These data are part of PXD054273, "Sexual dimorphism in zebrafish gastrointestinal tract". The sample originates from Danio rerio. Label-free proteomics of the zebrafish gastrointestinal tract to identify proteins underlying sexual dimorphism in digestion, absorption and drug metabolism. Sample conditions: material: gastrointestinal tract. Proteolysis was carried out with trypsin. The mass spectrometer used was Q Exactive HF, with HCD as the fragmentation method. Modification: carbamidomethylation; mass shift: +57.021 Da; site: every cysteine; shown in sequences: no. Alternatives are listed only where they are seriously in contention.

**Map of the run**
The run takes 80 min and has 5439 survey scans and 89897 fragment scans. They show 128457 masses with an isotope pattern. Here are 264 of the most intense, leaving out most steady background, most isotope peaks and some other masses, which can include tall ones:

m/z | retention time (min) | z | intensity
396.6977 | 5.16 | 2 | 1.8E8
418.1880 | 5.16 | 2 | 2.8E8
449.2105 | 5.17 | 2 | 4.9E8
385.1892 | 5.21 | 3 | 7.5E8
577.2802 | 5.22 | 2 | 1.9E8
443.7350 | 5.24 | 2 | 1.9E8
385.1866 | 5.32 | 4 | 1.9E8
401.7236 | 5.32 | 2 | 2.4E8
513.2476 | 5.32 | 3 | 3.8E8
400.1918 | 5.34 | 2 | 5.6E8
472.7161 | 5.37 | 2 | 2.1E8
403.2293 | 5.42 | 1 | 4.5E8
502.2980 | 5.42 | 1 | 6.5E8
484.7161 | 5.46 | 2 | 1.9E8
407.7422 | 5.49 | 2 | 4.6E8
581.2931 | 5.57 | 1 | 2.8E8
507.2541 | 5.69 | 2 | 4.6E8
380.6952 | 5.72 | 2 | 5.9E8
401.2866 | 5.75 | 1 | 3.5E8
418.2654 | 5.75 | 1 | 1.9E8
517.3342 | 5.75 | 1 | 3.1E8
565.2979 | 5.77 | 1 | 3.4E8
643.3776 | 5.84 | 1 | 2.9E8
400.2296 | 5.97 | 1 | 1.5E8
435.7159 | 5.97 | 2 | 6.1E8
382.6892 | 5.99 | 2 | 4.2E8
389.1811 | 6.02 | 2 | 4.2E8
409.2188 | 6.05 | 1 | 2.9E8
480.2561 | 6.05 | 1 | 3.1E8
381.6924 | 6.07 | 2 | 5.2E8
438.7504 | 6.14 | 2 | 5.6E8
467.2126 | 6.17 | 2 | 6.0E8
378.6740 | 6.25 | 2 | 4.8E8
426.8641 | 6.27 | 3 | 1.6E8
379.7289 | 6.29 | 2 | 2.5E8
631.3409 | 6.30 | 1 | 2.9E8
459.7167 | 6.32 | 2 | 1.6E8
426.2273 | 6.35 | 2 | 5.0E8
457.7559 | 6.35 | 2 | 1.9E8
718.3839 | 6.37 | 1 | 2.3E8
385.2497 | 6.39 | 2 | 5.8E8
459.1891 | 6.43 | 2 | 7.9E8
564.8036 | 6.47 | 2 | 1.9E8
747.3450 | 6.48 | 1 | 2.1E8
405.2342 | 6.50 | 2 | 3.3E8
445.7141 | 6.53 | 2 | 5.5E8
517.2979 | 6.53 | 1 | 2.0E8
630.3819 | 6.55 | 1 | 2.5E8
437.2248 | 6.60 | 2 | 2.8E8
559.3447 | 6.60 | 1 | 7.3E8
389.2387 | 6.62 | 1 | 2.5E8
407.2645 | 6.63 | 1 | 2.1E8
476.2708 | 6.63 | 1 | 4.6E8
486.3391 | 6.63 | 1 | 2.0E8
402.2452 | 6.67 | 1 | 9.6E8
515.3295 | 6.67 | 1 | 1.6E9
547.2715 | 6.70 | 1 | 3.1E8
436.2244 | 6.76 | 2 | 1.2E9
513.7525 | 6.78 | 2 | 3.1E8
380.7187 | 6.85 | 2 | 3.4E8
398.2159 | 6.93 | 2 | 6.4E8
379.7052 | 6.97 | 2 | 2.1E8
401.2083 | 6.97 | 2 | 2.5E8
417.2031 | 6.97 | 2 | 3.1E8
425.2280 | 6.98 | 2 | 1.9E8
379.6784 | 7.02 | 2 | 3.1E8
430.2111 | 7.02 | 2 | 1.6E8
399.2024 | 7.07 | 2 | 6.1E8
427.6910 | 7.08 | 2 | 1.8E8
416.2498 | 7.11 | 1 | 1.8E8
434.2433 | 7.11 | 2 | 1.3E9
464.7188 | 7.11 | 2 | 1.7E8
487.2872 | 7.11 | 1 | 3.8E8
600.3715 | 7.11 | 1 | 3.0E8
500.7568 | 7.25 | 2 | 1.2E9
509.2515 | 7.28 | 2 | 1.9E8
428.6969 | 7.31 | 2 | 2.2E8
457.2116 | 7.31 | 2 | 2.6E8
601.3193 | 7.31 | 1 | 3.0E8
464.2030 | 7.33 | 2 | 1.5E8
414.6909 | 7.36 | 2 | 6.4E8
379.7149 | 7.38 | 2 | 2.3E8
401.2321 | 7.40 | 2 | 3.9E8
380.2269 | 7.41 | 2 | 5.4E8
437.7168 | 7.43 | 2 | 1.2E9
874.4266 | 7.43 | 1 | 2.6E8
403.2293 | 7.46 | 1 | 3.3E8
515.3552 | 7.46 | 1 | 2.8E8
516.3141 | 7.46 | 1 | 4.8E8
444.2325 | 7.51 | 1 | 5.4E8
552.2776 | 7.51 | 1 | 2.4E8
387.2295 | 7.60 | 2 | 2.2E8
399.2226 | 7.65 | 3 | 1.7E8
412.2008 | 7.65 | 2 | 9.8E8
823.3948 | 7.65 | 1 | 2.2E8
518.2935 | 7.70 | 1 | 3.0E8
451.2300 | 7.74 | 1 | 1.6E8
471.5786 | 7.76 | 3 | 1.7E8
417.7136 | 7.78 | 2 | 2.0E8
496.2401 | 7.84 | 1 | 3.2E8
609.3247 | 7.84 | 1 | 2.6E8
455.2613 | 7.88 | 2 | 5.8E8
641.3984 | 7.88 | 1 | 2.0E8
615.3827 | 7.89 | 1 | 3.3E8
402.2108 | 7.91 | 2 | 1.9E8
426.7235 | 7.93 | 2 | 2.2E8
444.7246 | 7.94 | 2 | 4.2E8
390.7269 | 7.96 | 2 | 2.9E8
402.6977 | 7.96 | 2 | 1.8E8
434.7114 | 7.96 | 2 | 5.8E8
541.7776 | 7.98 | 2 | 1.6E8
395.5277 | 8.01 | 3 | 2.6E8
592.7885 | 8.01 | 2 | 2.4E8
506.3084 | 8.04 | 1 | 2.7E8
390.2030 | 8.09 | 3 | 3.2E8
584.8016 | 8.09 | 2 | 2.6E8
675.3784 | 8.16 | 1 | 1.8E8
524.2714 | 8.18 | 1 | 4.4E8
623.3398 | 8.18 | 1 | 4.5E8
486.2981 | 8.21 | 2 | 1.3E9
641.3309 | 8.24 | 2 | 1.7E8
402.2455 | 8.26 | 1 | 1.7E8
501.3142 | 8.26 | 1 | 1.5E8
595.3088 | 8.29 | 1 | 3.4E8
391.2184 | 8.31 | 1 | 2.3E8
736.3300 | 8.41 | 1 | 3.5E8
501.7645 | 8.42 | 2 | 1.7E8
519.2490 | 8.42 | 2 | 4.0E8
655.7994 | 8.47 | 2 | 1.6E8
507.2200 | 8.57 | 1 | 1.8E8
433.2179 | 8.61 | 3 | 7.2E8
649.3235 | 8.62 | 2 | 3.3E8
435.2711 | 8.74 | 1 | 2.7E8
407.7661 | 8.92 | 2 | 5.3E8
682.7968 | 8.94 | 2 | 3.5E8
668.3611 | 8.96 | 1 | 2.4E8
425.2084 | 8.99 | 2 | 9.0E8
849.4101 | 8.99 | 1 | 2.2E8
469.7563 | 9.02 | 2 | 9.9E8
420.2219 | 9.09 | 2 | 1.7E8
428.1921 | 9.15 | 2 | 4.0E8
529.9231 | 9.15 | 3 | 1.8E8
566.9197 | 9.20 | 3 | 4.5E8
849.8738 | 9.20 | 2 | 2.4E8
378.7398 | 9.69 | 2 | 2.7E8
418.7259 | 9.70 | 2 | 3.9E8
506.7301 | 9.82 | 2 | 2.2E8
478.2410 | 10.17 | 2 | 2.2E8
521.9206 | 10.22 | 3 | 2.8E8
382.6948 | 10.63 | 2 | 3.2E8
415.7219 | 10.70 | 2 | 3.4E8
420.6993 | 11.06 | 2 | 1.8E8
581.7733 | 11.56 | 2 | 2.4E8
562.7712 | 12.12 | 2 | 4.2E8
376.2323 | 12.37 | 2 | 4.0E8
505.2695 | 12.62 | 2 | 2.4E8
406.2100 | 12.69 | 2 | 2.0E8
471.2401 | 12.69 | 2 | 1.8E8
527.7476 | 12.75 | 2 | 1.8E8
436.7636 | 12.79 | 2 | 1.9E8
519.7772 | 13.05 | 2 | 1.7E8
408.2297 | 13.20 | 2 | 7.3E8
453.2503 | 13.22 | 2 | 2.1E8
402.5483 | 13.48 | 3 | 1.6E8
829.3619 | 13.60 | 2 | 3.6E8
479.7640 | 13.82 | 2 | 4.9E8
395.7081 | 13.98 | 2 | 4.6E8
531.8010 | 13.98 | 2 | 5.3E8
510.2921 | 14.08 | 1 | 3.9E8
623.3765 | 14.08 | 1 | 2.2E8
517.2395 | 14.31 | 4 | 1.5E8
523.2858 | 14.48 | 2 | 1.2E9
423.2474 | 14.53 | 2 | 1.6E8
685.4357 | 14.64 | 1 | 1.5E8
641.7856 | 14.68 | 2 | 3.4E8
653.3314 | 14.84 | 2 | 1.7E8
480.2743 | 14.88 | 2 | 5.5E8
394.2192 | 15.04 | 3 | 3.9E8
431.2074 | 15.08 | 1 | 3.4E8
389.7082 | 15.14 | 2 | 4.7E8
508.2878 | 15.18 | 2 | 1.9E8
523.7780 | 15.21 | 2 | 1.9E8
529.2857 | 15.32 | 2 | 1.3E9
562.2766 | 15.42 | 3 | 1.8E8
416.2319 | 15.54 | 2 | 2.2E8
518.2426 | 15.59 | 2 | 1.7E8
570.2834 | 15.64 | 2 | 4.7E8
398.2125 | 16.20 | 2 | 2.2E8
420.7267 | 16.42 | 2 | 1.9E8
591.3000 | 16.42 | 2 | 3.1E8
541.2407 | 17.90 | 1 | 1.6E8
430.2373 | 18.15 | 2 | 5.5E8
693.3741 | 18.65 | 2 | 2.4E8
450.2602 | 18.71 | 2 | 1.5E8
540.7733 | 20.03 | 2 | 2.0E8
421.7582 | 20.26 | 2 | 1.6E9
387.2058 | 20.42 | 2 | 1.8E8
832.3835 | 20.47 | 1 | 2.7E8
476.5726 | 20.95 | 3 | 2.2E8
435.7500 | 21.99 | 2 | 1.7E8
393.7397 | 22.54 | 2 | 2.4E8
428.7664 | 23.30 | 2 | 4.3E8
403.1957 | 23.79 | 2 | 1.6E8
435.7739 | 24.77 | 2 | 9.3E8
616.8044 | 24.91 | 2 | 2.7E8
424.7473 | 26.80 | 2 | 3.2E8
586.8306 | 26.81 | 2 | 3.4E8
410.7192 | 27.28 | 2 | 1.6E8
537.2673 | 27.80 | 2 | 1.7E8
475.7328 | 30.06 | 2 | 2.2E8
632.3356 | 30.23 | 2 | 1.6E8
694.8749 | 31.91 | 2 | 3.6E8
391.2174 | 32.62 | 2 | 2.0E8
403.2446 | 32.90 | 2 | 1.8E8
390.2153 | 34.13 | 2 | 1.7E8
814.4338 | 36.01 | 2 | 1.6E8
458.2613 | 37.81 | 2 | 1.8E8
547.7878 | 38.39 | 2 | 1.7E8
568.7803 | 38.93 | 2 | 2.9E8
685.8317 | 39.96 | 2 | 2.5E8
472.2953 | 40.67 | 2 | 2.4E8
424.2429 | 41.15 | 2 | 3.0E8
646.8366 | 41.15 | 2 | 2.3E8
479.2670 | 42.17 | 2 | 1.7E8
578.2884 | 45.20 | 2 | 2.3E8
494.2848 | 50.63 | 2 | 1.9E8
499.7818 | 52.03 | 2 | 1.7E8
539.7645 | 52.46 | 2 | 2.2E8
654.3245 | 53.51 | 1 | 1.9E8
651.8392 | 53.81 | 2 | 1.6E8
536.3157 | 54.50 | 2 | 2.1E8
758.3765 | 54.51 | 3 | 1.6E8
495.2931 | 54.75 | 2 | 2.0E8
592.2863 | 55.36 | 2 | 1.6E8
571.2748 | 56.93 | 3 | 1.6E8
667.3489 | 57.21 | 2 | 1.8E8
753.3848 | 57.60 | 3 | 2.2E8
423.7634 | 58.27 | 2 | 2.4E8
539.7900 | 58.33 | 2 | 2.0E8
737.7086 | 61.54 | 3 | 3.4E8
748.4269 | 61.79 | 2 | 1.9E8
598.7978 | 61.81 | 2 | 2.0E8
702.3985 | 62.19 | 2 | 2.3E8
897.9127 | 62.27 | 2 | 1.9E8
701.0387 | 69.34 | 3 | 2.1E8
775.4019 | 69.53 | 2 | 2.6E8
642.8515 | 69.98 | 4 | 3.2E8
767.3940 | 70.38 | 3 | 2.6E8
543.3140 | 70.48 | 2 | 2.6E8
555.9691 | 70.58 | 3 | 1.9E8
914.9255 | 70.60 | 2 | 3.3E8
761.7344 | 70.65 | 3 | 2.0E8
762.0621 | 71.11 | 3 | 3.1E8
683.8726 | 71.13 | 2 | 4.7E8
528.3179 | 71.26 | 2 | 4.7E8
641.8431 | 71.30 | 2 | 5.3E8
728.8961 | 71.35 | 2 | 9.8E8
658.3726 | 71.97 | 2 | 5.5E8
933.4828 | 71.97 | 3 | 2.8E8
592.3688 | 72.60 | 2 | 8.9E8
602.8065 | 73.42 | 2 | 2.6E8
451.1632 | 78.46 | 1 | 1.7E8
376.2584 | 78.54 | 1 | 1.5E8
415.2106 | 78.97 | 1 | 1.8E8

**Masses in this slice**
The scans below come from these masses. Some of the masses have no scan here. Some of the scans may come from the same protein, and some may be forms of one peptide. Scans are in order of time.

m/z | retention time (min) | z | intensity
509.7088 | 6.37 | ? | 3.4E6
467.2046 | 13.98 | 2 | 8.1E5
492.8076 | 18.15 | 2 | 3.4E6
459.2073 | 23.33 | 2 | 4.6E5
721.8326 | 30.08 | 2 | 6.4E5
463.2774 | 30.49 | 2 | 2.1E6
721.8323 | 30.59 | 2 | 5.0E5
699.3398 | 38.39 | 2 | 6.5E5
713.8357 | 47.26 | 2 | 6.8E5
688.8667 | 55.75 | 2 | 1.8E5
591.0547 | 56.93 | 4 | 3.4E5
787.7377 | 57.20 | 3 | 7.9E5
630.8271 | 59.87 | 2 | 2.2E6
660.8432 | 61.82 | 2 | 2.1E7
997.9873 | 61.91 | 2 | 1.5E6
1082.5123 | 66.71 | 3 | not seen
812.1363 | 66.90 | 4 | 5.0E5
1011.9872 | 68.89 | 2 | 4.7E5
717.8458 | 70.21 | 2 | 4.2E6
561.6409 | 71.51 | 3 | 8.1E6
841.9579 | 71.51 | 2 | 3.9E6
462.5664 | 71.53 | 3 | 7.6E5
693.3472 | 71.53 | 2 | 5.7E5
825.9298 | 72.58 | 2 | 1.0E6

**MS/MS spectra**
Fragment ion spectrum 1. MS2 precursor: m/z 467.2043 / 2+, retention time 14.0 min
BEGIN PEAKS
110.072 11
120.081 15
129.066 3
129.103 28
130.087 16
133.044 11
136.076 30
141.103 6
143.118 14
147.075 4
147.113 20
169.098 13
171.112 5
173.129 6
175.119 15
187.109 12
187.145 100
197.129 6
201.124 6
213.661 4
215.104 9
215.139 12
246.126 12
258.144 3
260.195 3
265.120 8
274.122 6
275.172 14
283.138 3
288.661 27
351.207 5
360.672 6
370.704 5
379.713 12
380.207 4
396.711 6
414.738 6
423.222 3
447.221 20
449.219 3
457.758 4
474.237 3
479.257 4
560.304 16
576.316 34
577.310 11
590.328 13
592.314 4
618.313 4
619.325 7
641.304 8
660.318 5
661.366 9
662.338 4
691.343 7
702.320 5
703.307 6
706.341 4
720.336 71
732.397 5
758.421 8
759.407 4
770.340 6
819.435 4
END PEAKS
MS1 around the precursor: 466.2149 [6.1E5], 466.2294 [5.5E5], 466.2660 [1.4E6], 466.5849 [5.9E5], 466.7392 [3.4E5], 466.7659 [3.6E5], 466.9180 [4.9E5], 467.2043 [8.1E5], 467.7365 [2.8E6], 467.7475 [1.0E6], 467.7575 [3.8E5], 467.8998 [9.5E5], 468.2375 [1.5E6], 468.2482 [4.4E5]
Fragment assignments: [(147.113, "y1+"), (423.222, "y3+"), (641.304, "y5+"), (770.340, "y6+"), (129.103, "y1-H2O+"), (130.087, "y1-NH3+"), (258.144, "y2-H2O+"), (706.341, "y6-CH4SO+"), (265.120, "a2+"), (120.081, "imm. F"), (136.076, "imm. Y")]
Rank 1: YEAM(ox)FEK
ID confidence: 90%
Source protein: Trehalase (treh, A0A8M1PUG5)

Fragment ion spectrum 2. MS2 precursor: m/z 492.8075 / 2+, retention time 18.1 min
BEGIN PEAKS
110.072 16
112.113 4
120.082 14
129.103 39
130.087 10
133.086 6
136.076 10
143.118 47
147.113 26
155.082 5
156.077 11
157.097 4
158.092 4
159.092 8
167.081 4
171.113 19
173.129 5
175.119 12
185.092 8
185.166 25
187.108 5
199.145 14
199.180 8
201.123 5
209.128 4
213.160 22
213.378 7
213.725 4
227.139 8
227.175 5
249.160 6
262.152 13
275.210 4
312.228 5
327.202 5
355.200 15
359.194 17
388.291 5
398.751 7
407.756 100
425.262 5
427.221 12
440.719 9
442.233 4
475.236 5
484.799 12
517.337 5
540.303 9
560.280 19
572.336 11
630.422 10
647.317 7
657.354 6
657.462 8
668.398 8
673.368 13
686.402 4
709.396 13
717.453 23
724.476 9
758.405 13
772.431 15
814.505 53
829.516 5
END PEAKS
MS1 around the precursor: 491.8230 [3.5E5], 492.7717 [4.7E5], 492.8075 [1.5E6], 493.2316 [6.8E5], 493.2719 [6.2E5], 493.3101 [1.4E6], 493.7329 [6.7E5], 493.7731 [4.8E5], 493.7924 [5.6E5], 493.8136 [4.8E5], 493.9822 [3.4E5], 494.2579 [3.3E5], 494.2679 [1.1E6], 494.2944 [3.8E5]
Fragment assignments: [(147.113, "y1+"), (275.210, "y2+"), (388.291, "y3+"), (517.337, "y4+"), (630.422, "y5+"), (717.453, "y6+"), (814.505, "y7+"), (407.756, "y7++"), (171.113, "b2+"), (355.200, "b4+"), (129.103, "y1-H2O+"), (130.087, "y1-NH3+"), (398.751, "y7-H2O++"), (143.118, "a2+"), (327.202, "a4+"), (427.221, "int(PSLE)"), (540.303, "int(PSLEL)"), (668.398, "int(PSLELK)")]
Rank 1: AVPSLELKK
ID confidence: 99%
Source protein: Trehalase (treh, A0A8M1PUG5)

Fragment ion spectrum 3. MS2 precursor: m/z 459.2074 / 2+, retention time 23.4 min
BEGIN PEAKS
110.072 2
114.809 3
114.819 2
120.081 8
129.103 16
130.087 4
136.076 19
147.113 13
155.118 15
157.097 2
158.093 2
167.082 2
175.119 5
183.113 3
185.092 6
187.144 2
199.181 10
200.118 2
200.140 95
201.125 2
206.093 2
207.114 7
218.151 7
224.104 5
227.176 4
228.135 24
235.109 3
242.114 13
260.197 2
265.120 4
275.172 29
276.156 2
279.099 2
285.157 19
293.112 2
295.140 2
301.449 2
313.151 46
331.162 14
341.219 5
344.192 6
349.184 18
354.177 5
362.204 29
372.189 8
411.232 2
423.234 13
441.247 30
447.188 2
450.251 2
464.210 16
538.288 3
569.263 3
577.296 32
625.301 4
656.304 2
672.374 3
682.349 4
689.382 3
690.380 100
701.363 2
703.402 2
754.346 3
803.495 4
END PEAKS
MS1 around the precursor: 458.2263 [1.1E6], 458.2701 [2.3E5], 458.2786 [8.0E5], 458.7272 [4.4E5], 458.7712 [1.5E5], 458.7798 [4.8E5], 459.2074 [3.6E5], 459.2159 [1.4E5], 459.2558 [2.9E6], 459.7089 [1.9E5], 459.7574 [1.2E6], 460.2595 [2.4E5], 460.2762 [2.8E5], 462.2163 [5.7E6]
Relative to scan 1, this peptide measures about 15.99 Da lighter. The peaks in common include that scan's y1+. Moved by the same mass: that scan's y5+ to 625.301, y6+ to 754.346.
Fragment assignments: [(147.113, "y1+"), (276.156, "y2+"), (625.301, "y5+"), (313.151, "y5++"), (754.346, "y6+"), (293.112, "b2+"), (129.103, "y1-H2O+"), (130.087, "y1-NH3+"), (265.120, "a2+"), (120.081, "imm. F"), (136.076, "imm. Y")]
Rank 1: YEAMFEK
ID confidence: 85%
Source protein: Trehalase (treh, A0A8M1PUG5)

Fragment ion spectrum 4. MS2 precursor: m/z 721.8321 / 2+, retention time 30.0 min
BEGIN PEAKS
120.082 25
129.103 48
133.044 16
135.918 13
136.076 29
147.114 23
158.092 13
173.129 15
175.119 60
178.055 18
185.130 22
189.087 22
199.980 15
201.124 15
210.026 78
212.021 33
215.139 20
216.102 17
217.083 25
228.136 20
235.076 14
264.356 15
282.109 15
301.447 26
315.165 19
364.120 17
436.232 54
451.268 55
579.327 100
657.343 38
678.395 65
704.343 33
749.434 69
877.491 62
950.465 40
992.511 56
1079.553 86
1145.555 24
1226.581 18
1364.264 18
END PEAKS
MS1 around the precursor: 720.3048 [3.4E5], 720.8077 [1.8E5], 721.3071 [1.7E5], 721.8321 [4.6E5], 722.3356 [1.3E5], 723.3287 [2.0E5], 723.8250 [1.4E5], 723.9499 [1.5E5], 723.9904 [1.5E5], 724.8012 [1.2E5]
Fragment assignments: [(175.119, "y1+"), (451.268, "y3+"), (579.327, "y4+"), (678.395, "y5+"), (749.434, "y6+"), (877.491, "y7+"), (992.511, "y8+"), (1079.553, "y9+"), (1226.581, "y10+"), (217.083, "b2+"), (364.120, "b3+"), (158.092, "y1-NH3+"), (189.087, "a2+"), (228.136, "int(VQ)"), (235.076, "int(M(ox)S)"), (136.076, "imm. Y")]
Rank 1: SEM(ox)SDQAVQYLR
ID confidence: 99%
Source protein: Trehalase (treh, A0A8M1PUG5)

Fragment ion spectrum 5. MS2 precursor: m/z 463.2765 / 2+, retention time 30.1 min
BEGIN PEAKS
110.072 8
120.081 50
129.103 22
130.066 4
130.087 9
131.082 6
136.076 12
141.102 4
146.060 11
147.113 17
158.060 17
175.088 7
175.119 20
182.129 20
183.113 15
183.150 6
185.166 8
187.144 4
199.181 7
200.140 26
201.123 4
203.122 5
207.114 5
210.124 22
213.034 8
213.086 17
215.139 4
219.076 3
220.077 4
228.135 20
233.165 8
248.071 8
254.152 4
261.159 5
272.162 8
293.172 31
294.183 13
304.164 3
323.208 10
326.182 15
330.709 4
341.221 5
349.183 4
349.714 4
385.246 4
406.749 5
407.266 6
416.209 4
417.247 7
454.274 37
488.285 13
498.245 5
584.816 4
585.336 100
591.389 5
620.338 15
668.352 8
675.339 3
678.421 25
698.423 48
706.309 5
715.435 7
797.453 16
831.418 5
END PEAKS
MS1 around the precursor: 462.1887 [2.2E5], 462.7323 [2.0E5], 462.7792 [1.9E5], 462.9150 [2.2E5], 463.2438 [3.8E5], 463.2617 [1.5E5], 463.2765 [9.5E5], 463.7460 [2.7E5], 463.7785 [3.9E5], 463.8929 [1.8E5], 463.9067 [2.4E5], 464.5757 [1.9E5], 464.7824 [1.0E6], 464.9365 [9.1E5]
Fragment assignments: [(175.119, "y1+"), (304.164, "y2+"), (417.247, "y3+"), (488.285, "y4+"), (585.336, "y5+"), (293.172, "y5++"), (698.423, "y6+"), (349.714, "y6++"), (228.135, "b2+"), (341.221, "b3+"), (210.124, "b2-H2O+"), (323.208, "b3-H2O+"), (200.140, "a2+"), (454.274, "p-H2O++")]
Rank 1: QVLPALER
ID confidence: 99%
Source protein: Trehalase (treh, A0A8M1PUG5)

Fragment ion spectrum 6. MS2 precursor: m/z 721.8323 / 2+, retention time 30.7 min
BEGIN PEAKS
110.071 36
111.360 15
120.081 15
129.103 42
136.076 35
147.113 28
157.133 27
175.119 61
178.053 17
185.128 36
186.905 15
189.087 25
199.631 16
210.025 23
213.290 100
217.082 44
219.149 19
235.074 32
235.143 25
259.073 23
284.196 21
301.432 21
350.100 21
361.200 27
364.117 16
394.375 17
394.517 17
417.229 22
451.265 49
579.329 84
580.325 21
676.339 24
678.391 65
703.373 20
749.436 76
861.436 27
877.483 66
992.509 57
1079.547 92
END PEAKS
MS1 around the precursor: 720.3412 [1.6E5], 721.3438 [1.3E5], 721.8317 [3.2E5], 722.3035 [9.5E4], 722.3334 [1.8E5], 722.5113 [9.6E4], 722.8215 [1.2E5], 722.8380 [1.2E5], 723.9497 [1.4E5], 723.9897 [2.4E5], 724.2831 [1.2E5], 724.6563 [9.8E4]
Same precursor as scan 4. Recurring here: scan 4's y1+, y3+, y4+, y5+, y6+, y7+, y8+ and y9+.
Fragment assignments: [(175.119, "y1+"), (451.265, "y3+"), (579.329, "y4+"), (678.391, "y5+"), (749.436, "y6+"), (877.483, "y7+"), (992.509, "y8+"), (1079.547, "y9+"), (217.082, "b2+"), (364.117, "b3+"), (189.087, "a2+"), (235.074, "int(M(ox)S)"), (350.100, "int(M(ox)SD)"), (136.076, "imm. Y")]
Rank 1: SEM(ox)SDQAVQYLR
ID confidence: 99%
Source protein: Trehalase (treh, A0A8M1PUG5)

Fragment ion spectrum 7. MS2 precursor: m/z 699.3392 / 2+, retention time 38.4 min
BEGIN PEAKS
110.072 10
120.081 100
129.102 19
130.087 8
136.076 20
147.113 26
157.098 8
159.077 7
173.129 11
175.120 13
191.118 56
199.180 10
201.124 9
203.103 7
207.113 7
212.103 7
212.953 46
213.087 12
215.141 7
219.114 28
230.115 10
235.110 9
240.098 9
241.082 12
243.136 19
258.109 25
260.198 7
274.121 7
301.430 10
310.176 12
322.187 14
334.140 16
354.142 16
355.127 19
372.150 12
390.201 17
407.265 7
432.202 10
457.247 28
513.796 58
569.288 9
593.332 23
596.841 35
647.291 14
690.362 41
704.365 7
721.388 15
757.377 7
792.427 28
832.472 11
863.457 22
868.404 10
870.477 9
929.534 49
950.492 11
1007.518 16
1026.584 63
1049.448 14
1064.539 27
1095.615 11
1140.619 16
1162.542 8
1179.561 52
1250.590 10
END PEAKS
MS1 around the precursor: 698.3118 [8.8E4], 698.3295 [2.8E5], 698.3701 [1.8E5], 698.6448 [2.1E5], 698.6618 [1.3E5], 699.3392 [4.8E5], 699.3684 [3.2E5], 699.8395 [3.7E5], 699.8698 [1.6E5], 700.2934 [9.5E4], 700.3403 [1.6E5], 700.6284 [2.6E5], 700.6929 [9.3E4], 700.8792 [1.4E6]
Fragment assignments: [(147.113, "y1+"), (260.198, "y2+"), (407.265, "y3+"), (593.332, "y5+"), (721.388, "y6+"), (792.427, "y7+"), (863.457, "y8+"), (950.492, "y9+"), (1007.518, "y10+"), (1064.539, "y11+"), (1179.561, "y12+"), (1250.590, "y13+"), (219.114, "b2+"), (334.140, "b3+"), (129.102, "y1-H2O+"), (130.087, "y1-NH3+"), (704.365, "y6-NH3+"), (1162.542, "y12-NH3+"), (191.118, "a2+"), (212.103, "int(SAA-H2O)"), (230.115, "int(SAA)"), (390.201, "int(EFL)"), (120.081, "imm. F")]
Rank 1: FADGGSAAQGEFLK
ID confidence: 99%
Source protein: Protein disulfide-isomerase (pdia3, A0A8M1NXI0)

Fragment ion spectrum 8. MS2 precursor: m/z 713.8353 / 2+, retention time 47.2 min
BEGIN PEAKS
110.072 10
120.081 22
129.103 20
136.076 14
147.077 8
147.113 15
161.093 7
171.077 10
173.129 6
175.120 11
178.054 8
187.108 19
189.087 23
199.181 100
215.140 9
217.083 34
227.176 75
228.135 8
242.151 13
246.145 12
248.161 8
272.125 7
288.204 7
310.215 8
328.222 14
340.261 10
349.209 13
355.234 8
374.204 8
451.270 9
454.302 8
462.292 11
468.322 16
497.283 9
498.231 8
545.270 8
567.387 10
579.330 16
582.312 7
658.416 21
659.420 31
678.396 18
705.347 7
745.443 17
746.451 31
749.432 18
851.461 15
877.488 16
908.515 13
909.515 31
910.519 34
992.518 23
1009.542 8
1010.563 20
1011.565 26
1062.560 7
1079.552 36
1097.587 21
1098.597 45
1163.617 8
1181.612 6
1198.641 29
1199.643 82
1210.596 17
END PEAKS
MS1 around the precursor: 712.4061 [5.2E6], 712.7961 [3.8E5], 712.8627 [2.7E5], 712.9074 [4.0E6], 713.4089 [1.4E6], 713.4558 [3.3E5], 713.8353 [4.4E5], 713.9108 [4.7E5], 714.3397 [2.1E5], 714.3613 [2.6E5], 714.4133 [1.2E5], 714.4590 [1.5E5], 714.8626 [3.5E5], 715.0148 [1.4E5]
Compared with scan 4, this peptide measures about 15.99 Da lighter. Recurring here: scan 4's y1+, y3+, y4+, y5+, y6+, y7+, y8+ and y9+. Shifted by that mass: that scan's y10+ to 1210.596.
Fragment assignments: [(175.120, "y1+"), (288.204, "y2+"), (451.270, "y3+"), (579.330, "y4+"), (678.396, "y5+"), (749.432, "y6+"), (877.488, "y7+"), (992.518, "y8+"), (1079.552, "y9+"), (1210.596, "y10+"), (217.083, "b2+"), (189.087, "a2+"), (136.076, "imm. Y")]
Rank 1: SEMSDQAVQYLR
ID confidence: 99%
Source protein: Trehalase (treh, A0A8M1PUG5)
Likely also present: LLTSTYSPVLTTK, charge 2, m/z 712.41; its peaks: y1+ 147.113, b2+ 227.176, y2+ 248.161, b3+ 328.222, y3+ 349.209, y4+ 462.292, y6+ 658.416, y7+ 745.443, y8+ 908.515

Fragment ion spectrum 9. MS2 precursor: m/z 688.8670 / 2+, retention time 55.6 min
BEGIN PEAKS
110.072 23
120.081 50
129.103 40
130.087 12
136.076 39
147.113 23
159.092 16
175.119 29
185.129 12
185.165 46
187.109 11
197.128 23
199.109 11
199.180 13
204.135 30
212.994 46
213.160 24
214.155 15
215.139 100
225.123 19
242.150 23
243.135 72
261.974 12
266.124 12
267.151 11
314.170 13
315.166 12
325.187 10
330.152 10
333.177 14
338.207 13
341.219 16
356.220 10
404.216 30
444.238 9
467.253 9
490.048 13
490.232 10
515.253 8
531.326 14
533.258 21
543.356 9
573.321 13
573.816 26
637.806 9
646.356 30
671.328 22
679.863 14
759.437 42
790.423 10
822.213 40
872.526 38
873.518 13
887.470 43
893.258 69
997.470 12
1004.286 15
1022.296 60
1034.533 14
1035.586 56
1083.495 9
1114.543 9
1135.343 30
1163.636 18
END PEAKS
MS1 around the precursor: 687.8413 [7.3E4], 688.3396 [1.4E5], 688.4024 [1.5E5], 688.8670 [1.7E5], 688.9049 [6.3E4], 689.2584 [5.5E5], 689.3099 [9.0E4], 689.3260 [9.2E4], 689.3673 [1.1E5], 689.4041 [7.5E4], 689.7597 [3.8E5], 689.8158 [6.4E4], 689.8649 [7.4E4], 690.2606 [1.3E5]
Fragment assignments: [(147.113, "y1+"), (543.356, "y5+"), (790.423, "y7+"), (887.470, "y8+"), (444.238, "y8++"), (1034.533, "y9+"), (242.150, "b2+"), (129.103, "y1-H2O+"), (130.087, "y1-NH3+"), (225.123, "b2-NH3+"), (325.187, "b3-H2O+"), (214.155, "a2+"), (679.863, "p-H2O++"), (120.081, "imm. F")]
Rank 1: QLTFPSCPSVIK
ID confidence: 99%
Source protein: Tetraspanin (cd9r, Q6P0W1)
Likely also present: VLQYLIDEVKR, charge 2, m/z 688.40; its peaks: y1+ 175.119, b2+ 213.160, b3+ 341.219, y4+ 531.326, y5+ 646.356, y6+ 759.437, y7+ 872.526, y8+ 1035.586

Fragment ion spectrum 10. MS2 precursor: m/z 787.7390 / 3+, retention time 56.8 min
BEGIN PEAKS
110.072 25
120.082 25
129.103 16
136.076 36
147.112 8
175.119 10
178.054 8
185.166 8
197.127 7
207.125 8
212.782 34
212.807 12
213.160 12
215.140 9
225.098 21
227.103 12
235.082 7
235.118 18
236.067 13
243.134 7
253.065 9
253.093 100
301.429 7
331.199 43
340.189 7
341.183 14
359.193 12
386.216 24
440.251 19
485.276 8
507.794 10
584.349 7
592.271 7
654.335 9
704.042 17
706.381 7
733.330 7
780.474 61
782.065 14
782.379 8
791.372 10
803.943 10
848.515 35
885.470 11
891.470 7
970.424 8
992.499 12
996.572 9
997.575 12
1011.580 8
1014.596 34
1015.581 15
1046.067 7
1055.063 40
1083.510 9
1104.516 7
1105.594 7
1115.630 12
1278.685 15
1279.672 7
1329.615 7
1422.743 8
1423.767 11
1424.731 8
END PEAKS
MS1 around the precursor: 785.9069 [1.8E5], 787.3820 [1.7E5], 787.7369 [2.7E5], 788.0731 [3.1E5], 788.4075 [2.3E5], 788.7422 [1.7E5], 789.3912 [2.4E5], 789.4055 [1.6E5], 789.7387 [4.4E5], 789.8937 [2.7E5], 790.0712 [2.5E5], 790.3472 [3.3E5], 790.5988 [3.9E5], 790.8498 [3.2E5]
Fragment assignments: [(175.119, "y1+"), (386.216, "y4+"), (485.276, "y5+"), (584.349, "y6+"), (780.474, "y8+"), (1014.596, "y10+"), (507.794, "y10++"), (1115.630, "y11+"), (1278.685, "y12+"), (803.943, "y15++"), (885.470, "y16++"), (1055.063, "y19++"), (253.093, "b2+"), (592.271, "b5+"), (970.424, "b8+"), (1083.510, "b9+"), (791.372, "b13++"), (997.575, "y10-NH3+"), (1046.067, "y19-H2O++"), (235.082, "b2-H2O+"), (1329.615, "b11-H2O+"), (782.379, "b13-H2O++"), (225.098, "a2+"), (782.065, "p-NH3+++"), (197.127, "int(PV)"), (207.125, "int(HP-CO)"), (215.140, "int(EL-CO)"), (227.103, "int(PE)"), (235.118, "int(HP)"), (243.134, "int(EL)"), (340.189, "int(PEL)"), (110.072, "imm. H"), (136.076, "imm. Y")]
Rank 1: DHPELYSQIYTPHPVVVPGGR
ID confidence: 99%
Source protein: Trehalase (treh, A0A8M1PUG5)

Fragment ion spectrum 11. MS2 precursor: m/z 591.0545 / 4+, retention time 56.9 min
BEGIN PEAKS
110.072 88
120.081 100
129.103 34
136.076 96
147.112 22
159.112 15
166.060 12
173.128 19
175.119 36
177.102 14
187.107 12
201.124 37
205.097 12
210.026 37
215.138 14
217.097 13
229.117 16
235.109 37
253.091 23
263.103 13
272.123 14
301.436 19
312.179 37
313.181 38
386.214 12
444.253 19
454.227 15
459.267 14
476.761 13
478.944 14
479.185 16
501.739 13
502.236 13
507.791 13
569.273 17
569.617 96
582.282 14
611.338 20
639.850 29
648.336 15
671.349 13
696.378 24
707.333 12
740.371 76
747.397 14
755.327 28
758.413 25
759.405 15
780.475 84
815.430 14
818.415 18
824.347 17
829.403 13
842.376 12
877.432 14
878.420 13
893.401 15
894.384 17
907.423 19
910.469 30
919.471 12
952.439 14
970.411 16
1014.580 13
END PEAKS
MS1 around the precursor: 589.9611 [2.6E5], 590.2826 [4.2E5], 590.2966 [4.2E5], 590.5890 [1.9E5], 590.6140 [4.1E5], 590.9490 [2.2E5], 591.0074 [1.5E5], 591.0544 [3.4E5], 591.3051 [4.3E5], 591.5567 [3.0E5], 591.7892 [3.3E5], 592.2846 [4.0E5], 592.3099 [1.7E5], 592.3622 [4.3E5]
Same neutral mass as scan 10, in a different charge state and at about the same time. Shared peaks include that scan's b2+, b8+, y1+, y4+, y8+, y10+ and y10++.
Fragment assignments: [(175.119, "y1+"), (386.214, "y4+"), (780.475, "y8+"), (459.267, "y9++"), (1014.580, "y10+"), (507.791, "y10++"), (639.850, "y12++"), (696.378, "y13++"), (671.349, "y18+++"), (253.091, "b2+"), (479.185, "b4+"), (755.327, "b6+"), (842.376, "b7+"), (970.411, "b8+"), (824.347, "b7-H2O+"), (110.072, "imm. H"), (136.076, "imm. Y")]
Rank 1: DHPELYSQIYTPHPVVVPGGR
ID confidence: 99%
Source protein: Trehalase (treh, A0A8M1PUG5)

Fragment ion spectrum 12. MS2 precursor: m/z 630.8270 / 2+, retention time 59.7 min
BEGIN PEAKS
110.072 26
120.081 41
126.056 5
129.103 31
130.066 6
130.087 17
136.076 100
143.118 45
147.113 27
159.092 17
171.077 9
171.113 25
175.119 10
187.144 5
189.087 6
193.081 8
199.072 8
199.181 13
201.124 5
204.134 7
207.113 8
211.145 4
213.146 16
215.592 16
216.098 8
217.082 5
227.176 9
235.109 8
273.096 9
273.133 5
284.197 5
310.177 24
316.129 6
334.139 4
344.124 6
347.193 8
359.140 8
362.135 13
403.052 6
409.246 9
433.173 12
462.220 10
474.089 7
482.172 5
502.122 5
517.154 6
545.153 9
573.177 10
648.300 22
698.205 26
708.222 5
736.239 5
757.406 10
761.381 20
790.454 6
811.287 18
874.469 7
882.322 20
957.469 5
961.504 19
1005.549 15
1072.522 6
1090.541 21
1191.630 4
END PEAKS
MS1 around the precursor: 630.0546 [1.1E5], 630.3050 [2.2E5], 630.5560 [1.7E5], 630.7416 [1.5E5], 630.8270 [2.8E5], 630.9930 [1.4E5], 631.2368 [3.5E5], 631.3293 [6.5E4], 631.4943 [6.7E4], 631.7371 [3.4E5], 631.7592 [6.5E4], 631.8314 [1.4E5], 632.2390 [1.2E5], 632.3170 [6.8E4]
Fragment assignments: [(147.113, "y1+"), (347.193, "y3+"), (462.220, "y4+"), (648.300, "y5+"), (761.381, "y6+"), (874.469, "y7+"), (961.504, "y8+"), (1090.541, "y9+"), (171.113, "b2+"), (129.103, "y1-H2O+"), (130.087, "y1-NH3+"), (143.118, "a2+"), (159.092, "imm. W")]
Rank 1: AVESLLWDAEK
ID confidence: 99%
Source protein: Trehalase (treh, A0A8M1PUG5)

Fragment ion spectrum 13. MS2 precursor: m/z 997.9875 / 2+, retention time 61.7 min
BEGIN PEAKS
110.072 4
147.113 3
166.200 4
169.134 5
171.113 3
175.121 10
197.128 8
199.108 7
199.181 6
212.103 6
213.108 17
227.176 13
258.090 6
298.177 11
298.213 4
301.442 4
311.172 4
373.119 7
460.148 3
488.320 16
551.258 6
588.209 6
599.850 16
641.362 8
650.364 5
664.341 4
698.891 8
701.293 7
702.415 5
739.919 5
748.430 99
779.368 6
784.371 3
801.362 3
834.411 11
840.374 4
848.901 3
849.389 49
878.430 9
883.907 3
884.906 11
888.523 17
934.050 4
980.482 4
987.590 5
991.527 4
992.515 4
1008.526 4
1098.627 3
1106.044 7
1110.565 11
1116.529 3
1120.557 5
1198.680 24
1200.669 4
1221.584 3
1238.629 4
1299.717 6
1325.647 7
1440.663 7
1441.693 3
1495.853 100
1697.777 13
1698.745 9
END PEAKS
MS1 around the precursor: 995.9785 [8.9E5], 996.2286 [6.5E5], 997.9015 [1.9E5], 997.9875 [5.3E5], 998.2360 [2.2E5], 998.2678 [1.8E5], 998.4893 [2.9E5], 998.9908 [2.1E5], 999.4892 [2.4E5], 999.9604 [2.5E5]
Fragment assignments: [(175.121, "y1+"), (834.411, "y7+"), (1110.565, "y9+"), (1238.629, "y10+"), (1325.647, "y11+"), (1440.663, "y12+"), (1697.777, "y14+"), (849.389, "y14++"), (884.906, "y15++"), (227.176, "b2+"), (298.213, "b3+"), (1221.584, "y10-NH3+"), (840.374, "y14-H2O++"), (980.482, "b9-H2O+"), (199.181, "a2+"), (373.119, "int(PCD)"), (460.148, "int(PCDS)"), (588.209, "int(PCDSQ)"), (701.293, "int(PCDSQI)")]
Rank 1: LLAPCDSQIYCTGEVLR
ID confidence: 99%
Source protein: Trehalase (treh, A0A8M1PUG5)

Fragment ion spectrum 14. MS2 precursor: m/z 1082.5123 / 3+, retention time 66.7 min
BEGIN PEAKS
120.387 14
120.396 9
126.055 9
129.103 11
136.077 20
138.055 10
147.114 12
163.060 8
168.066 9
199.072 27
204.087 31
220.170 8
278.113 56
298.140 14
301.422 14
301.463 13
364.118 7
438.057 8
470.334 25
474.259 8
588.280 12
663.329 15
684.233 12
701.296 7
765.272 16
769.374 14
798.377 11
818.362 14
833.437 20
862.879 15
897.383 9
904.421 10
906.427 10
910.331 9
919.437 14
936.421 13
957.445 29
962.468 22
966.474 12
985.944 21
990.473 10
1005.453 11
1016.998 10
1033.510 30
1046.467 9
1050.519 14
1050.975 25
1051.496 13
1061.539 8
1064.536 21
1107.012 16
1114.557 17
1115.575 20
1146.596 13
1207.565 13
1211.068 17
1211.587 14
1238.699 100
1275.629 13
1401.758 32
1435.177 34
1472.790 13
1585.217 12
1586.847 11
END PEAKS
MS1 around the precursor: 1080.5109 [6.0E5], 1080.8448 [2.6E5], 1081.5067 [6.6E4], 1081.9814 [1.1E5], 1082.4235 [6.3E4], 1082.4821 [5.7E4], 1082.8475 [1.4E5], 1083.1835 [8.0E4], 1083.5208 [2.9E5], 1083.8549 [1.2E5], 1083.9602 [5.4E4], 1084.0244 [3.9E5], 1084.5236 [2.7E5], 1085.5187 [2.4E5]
Fragment assignments: [(147.114, "y1+"), (663.329, "y6+"), (833.437, "y8+"), (962.468, "y9+"), (1033.510, "y10+"), (1146.596, "y11+"), (1275.629, "y12+"), (1211.068, "y22++"), (1435.177, "y26++"), (278.113, "b2+"), (936.421, "b16++"), (985.944, "b17++"), (1107.012, "b19++"), (129.103, "y1-H2O+"), (919.437, "y17-NH3++"), (904.421, "b8-H2O+"), (136.077, "imm. Y")]
Rank 1: YNVPVDHPRPESYSDDVELAEGLSTEAQK
ID confidence: 90%
Source protein: Trehalase (treh, A0A8M1PUG5)

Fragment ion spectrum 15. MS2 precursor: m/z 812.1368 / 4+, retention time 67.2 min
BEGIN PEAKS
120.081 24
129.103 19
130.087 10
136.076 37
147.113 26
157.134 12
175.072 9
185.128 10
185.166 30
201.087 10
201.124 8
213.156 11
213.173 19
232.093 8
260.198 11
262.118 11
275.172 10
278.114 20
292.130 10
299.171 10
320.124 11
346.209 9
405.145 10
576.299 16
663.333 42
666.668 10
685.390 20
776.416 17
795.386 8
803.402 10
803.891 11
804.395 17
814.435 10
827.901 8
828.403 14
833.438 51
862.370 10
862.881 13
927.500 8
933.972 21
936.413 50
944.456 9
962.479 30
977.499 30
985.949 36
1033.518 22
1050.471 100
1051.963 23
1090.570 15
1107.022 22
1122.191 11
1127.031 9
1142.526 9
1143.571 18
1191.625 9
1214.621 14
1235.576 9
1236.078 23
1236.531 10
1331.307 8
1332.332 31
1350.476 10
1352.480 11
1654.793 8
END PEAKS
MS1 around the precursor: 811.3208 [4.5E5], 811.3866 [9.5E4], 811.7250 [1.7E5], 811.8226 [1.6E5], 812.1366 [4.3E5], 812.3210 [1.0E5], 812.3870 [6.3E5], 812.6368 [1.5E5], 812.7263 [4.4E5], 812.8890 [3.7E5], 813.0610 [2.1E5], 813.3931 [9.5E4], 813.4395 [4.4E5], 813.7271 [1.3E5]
The same neutral mass as scan 14, at another charge. The peaks in common include that scan's b16++, b17++, b19++, y1+, y6+, y8+, y9+ and y10+.
Fragment assignments: [(147.113, "y1+"), (275.172, "y2+"), (346.209, "y3+"), (576.299, "y5+"), (663.333, "y6+"), (776.416, "y7+"), (833.438, "y8+"), (962.479, "y9+"), (1033.518, "y10+"), (278.114, "b2+"), (936.413, "b16++"), (985.949, "b17++"), (1050.471, "b18++"), (1107.022, "b19++"), (1142.526, "b20++"), (129.103, "y1-H2O+"), (130.087, "y1-NH3+"), (157.134, "int(LA-CO)"), (185.128, "int(LA)"), (201.087, "int(AE)"), (201.124, "int(LS)"), (136.076, "imm. Y")]
Rank 1: YNVPVDHPRPESYSDDVELAEGLSTEAQK
ID confidence: 90%
Source protein: Trehalase (treh, A0A8M1PUG5)

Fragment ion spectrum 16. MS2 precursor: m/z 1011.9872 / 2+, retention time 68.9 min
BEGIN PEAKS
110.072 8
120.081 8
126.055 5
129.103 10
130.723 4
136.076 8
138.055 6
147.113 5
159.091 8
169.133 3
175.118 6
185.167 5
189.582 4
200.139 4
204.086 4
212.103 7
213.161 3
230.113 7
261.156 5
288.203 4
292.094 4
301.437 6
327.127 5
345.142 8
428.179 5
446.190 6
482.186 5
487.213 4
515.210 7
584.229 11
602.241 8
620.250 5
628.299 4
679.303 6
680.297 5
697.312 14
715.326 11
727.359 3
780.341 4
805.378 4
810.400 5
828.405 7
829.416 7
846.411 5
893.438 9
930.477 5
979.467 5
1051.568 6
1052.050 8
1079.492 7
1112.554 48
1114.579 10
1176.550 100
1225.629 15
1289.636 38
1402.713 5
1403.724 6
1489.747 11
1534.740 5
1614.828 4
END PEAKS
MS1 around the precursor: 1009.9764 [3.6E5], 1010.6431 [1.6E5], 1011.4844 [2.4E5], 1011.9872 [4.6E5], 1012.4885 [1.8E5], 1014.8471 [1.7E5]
Fragment assignments: [(175.118, "y1+"), (482.186, "y3+"), (780.341, "y6+"), (893.438, "y7+"), (1079.492, "y9+"), (1176.550, "y10+"), (1289.636, "y11+"), (1402.713, "y12+"), (1489.747, "y13+"), (345.142, "b3+"), (446.190, "b4+"), (620.250, "b6+"), (846.411, "b8+"), (1112.554, "y10-CH4SO+"), (1225.629, "y11-CH4SO+"), (327.127, "b3-H2O+"), (428.179, "b4-H2O+"), (515.210, "b5-H2O+"), (602.241, "b6-H2O+"), (715.326, "b7-H2O+"), (828.405, "b8-H2O+"), (212.103, "int(TQ-H2O)"), (230.113, "int(TQ)"), (829.416, "b8-H2O+ iso1"), (1403.724, "y12+ iso1")]
Rank 1: DTQTSSILPADLNAIM(ox)CR as its M+1 isotope
ID confidence: 99%
Source protein: Trehalase (treh, A0A8M1PUG5)

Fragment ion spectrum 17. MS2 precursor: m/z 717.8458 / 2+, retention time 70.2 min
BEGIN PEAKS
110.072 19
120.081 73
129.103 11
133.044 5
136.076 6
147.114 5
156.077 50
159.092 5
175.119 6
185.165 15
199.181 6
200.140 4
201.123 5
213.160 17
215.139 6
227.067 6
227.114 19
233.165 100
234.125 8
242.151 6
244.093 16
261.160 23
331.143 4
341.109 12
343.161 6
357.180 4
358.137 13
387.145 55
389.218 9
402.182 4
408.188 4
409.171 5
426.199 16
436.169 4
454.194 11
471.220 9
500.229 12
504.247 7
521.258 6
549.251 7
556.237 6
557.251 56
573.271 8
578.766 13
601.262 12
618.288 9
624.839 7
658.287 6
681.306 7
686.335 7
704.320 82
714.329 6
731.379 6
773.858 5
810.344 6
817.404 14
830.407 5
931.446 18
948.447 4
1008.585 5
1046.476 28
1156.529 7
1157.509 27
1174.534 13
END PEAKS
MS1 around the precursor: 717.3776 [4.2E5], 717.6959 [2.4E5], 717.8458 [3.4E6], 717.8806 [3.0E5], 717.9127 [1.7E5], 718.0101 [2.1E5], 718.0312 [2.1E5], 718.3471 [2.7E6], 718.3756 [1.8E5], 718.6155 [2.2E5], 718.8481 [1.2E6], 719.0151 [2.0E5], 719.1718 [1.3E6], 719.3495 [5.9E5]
Fragment assignments: [(156.077, "y1+"), (227.114, "y2+"), (387.145, "y3+"), (500.229, "y4+"), (557.251, "y5+"), (704.320, "y6+"), (817.404, "y7+"), (931.446, "y8+"), (1046.476, "y9+"), (1174.534, "y10+"), (261.160, "b2+"), (389.218, "b3+"), (504.247, "b4+"), (618.288, "b5+"), (731.379, "b6+"), (1156.529, "y10-H2O+"), (1157.509, "y10-NH3+"), (578.766, "y10-H2O++"), (601.262, "b5-NH3+"), (233.165, "a2+"), (242.151, "int(IQ)"), (244.093, "int(QD)"), (331.143, "int(GIC)"), (343.161, "int(DNI)"), (357.180, "int(IQD)"), (358.137, "int(QDN)"), (402.182, "int(GICA)"), (471.220, "int(IQDN)"), (110.072, "imm. H"), (120.081, "imm. F"), (133.044, "imm. C(cam)")]
Rank 1: FIQDNIFGICAH
ID confidence: 99%
Source protein: Protein disulfide-isomerase (pdia3, A0A8M1NXI0)

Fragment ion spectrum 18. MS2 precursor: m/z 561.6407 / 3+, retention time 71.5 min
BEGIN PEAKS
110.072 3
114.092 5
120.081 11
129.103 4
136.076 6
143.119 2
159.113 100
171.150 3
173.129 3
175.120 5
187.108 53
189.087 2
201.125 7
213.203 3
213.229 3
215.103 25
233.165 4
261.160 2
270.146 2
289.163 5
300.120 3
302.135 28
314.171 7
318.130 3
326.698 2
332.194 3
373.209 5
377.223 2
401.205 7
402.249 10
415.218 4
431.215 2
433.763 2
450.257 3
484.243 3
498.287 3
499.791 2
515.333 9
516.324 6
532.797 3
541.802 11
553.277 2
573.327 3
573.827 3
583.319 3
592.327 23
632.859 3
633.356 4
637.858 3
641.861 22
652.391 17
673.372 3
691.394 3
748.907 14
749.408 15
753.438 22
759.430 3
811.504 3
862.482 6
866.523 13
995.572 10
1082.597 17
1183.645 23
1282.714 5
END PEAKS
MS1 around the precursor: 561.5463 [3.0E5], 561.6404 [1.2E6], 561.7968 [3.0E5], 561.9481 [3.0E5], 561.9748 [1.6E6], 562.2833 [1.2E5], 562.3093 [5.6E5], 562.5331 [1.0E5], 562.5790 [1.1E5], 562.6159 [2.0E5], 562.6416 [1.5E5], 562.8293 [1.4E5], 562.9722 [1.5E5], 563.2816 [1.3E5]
Fragment assignments: [(175.120, "y1+"), (289.163, "y2+"), (402.249, "y3+"), (515.333, "y4+"), (652.391, "y5+"), (326.698, "y5++"), (753.438, "y6+"), (377.223, "y6++"), (866.523, "y7+"), (433.763, "y7++"), (995.572, "y8+"), (498.287, "y8++"), (1082.597, "y9+"), (541.802, "y9++"), (1183.645, "y10+"), (592.327, "y10++"), (1282.714, "y11+"), (641.861, "y11++"), (691.394, "y12++"), (748.907, "y13++"), (187.108, "b2+"), (302.135, "b3+"), (401.205, "b4+"), (532.797, "y9-H2O++"), (632.859, "y11-H2O++"), (159.113, "a2+"), (373.209, "a4+"), (173.129, "int(VT-CO)"), (189.087, "int(TS)"), (201.125, "int(VT)"), (215.103, "int(VD)"), (300.120, "int(TSE-H2O)"), (314.171, "int(VDV)"), (318.130, "int(TSE)"), (415.218, "int(DVVT)"), (431.215, "int(TSEL)"), (110.072, "imm. H"), (633.356, "y11-H2O++ iso1"), (749.408, "y13++ iso1")]
Rank 1: SVDVVTSELTHILNR
ID confidence: 99%
Source protein: Trehalase (treh, A0A8M1PUG5)

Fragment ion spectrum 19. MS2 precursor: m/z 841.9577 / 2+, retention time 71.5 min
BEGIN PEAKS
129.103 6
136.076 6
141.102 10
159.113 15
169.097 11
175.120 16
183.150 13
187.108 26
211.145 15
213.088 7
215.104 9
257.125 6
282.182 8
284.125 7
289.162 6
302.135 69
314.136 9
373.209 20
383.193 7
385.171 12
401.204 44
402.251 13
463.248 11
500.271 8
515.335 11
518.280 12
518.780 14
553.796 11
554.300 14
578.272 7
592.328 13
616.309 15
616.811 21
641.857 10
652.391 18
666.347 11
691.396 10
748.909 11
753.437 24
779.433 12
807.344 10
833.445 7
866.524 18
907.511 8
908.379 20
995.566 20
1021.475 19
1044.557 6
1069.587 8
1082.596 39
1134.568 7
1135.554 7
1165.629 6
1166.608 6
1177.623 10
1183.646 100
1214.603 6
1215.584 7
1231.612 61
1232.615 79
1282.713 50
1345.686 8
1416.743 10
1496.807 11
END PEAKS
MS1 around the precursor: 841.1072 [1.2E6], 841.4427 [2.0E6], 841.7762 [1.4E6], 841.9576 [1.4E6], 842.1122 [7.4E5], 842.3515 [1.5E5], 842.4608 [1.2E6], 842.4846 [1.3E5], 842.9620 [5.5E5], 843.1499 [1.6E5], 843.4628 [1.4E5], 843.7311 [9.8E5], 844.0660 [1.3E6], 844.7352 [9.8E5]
The same neutral mass as scan 18, at another charge and at about the same time. The peaks in common include scan 18's y8+, y9+, y10+, y10++, y11+, y11++, y12++ and y13++.
Fragment assignments: [(175.120, "y1+"), (289.162, "y2+"), (402.251, "y3+"), (515.335, "y4+"), (652.391, "y5+"), (753.437, "y6+"), (866.524, "y7+"), (995.566, "y8+"), (1082.596, "y9+"), (1183.646, "y10+"), (592.328, "y10++"), (1282.713, "y11+"), (641.857, "y11++"), (691.396, "y12++"), (1496.807, "y13+"), (748.909, "y13++"), (187.108, "b2+"), (302.135, "b3+"), (401.204, "b4+"), (500.271, "b5+"), (1165.629, "y10-H2O+"), (1166.608, "y10-NH3+"), (169.097, "b2-H2O+"), (284.125, "b3-H2O+"), (383.193, "b4-H2O+"), (159.113, "a2+"), (373.209, "a4+"), (833.445, "p-NH3++"), (215.104, "int(VD)")]
Rank 1: SVDVVTSELTHILNR
ID confidence: 99%
Source protein: Trehalase (treh, A0A8M1PUG5)

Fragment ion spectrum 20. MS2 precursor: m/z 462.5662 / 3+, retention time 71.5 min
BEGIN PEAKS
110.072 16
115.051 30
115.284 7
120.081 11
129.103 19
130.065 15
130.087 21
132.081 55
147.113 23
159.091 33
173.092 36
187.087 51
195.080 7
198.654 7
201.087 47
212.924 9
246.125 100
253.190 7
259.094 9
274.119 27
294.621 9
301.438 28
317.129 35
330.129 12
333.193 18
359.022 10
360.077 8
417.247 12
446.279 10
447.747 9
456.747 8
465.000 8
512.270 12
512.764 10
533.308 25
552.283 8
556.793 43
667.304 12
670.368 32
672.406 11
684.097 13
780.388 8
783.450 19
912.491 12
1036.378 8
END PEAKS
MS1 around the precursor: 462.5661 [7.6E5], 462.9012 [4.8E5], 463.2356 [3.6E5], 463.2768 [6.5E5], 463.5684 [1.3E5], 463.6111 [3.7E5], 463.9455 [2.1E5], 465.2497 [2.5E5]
Fragment assignments: [(147.113, "y1+"), (333.193, "y2+"), (446.279, "y3+"), (533.308, "y4+"), (670.368, "y5+"), (783.450, "y6+"), (912.491, "y7+"), (456.747, "y7++"), (556.793, "y9++"), (274.119, "b2+"), (129.103, "y1-H2O+"), (130.087, "y1-NH3+"), (447.747, "y7-H2O++"), (512.270, "y8-H2O++"), (512.764, "y8-NH3++"), (246.125, "a2+"), (173.092, "int(AE-CO)"), (201.087, "int(AE)"), (259.094, "int(EE)"), (330.129, "int(AEE)"), (110.072, "imm. H"), (159.091, "imm. W")]
Rank 1: SWAEELHSLWK
ID confidence: 99%
Source protein: Trehalase (treh, A0A8M1PUG5)

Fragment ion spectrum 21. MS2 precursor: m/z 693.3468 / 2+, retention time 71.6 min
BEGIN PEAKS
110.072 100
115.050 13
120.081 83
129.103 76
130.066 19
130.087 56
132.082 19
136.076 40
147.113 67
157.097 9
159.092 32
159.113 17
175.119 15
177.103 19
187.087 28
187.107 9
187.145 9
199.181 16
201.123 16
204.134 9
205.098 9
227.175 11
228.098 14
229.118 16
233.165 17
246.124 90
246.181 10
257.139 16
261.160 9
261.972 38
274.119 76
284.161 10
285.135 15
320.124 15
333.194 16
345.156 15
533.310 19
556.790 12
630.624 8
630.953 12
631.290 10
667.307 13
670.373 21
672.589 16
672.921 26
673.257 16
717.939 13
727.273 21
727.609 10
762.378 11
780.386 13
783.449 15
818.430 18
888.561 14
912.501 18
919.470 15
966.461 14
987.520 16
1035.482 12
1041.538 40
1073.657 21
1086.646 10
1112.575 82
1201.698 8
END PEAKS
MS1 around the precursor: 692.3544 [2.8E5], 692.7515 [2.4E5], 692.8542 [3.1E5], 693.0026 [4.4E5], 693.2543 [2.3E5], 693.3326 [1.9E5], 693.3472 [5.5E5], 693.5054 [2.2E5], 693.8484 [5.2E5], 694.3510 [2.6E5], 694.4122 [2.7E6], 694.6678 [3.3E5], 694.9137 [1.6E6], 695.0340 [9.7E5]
Same neutral mass as scan 20, in a different charge state and at about the same time. Recurring here: that scan's b2+, y1+, y2+, y4+, y5+, y6+, y7+ and y9++.
Fragment assignments: [(147.113, "y1+"), (333.194, "y2+"), (533.310, "y4+"), (670.373, "y5+"), (783.449, "y6+"), (912.501, "y7+"), (1041.538, "y8+"), (1112.575, "y9+"), (556.790, "y9++"), (274.119, "b2+"), (345.156, "b3+"), (129.103, "y1-H2O+"), (130.087, "y1-NH3+"), (1035.482, "b9-H2O+"), (246.124, "a2+"), (201.123, "int(SL)"), (110.072, "imm. H"), (159.092, "imm. W")]
Rank 1: SWAEELHSLWK
ID confidence: 99%
Source protein: Trehalase (treh, A0A8M1PUG5)

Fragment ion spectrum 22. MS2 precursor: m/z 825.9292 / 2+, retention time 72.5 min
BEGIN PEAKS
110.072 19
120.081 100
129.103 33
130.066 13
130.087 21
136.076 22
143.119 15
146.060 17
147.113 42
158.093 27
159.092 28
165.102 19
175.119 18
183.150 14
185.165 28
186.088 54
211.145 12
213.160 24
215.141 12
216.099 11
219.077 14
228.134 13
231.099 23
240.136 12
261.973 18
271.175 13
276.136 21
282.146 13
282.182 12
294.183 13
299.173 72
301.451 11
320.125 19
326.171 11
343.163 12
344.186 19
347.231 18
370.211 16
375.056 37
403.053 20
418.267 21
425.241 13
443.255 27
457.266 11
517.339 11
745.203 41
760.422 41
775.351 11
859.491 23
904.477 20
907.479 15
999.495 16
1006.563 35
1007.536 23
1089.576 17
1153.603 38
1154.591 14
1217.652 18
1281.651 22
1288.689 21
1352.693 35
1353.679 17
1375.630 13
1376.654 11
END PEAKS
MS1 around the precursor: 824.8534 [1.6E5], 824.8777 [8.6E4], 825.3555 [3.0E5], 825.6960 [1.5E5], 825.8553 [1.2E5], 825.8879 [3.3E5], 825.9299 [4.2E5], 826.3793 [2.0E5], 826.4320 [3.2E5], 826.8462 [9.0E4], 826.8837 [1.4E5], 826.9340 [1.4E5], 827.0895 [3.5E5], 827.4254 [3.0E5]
Fragment assignments: [(147.113, "y1+"), (347.231, "y3+"), (418.267, "y4+"), (517.339, "y5+"), (760.422, "y7+"), (859.491, "y8+"), (1006.563, "y9+"), (1153.603, "y10+"), (1281.651, "y11+"), (1352.693, "y12+"), (186.088, "b2+"), (299.173, "b3+"), (370.211, "b4+"), (129.103, "y1-H2O+"), (130.087, "y1-NH3+"), (1217.652, "y11-CH4SO+"), (1288.689, "y12-CH4SO+"), (282.146, "b3-NH3+"), (775.351, "b7-NH3+"), (158.093, "a2+"), (271.175, "a3+"), (343.163, "int(VNE)"), (120.081, "imm. F")]
Rank 1: NALAQM(ox)FVNEVASIK
ID confidence: 99%
Source protein: Pentraxin family member (apcs, A0A8M1Q134)

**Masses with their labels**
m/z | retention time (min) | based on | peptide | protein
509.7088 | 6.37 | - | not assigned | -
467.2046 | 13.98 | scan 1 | YEAM(ox)FEK | treh
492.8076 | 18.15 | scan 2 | AVPSLELKK | treh
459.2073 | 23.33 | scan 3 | YEAMFEK | treh
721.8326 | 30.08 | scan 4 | SEM(ox)SDQAVQYLR | treh
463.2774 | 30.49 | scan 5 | QVLPALER | treh
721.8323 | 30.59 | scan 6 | SEM(ox)SDQAVQYLR | treh
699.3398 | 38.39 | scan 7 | FADGGSAAQGEFLK | pdia3
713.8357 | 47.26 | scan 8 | SEMSDQAVQYLR | treh
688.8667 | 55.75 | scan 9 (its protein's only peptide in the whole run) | QLTFPSCPSVIK | cd9r (rests on one peptide)
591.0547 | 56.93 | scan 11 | DHPELYSQIYTPHPVVVPGGR | treh
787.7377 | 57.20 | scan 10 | DHPELYSQIYTPHPVVVPGGR | treh
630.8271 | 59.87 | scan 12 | AVESLLWDAEK | treh
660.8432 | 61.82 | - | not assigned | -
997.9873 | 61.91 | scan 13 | LLAPCDSQIYCTGEVLR | treh
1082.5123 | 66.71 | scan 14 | YNVPVDHPRPESYSDDVELAEGLSTEAQK | treh
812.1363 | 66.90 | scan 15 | YNVPVDHPRPESYSDDVELAEGLSTEAQK | treh
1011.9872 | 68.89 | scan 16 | DTQTSSILPADLNAIM(ox)CR as its M+1 isotope | treh
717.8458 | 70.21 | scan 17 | FIQDNIFGICAH | pdia3
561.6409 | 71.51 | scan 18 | SVDVVTSELTHILNR | treh
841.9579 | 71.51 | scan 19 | SVDVVTSELTHILNR | treh
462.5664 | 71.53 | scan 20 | SWAEELHSLWK | treh
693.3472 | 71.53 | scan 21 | SWAEELHSLWK | treh
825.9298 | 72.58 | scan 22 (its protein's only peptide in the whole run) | NALAQM(ox)FVNEVASIK | apcs (rests on one peptide)

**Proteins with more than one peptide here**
- Scans 1, 2, 3, 4, 5, 6, 8, 10, 11, 12, 13, 14, 15, 16, 18, 19, 20 and 21: 11 peptides of Trehalase (treh, A0A8M1PUG5). These scans cover residues 19-35, 76-84, 122-132, 144-164, 242-249, 259-302, 336-353, 384-394, 427-438 and 507-513 of its 577 residues.
- Scans 7 and 17: 2 peptides of Protein disulfide-isomerase (pdia3, A0A8M1NXI0). These scans cover residues 150-163 and 225-236 of its 494 residues.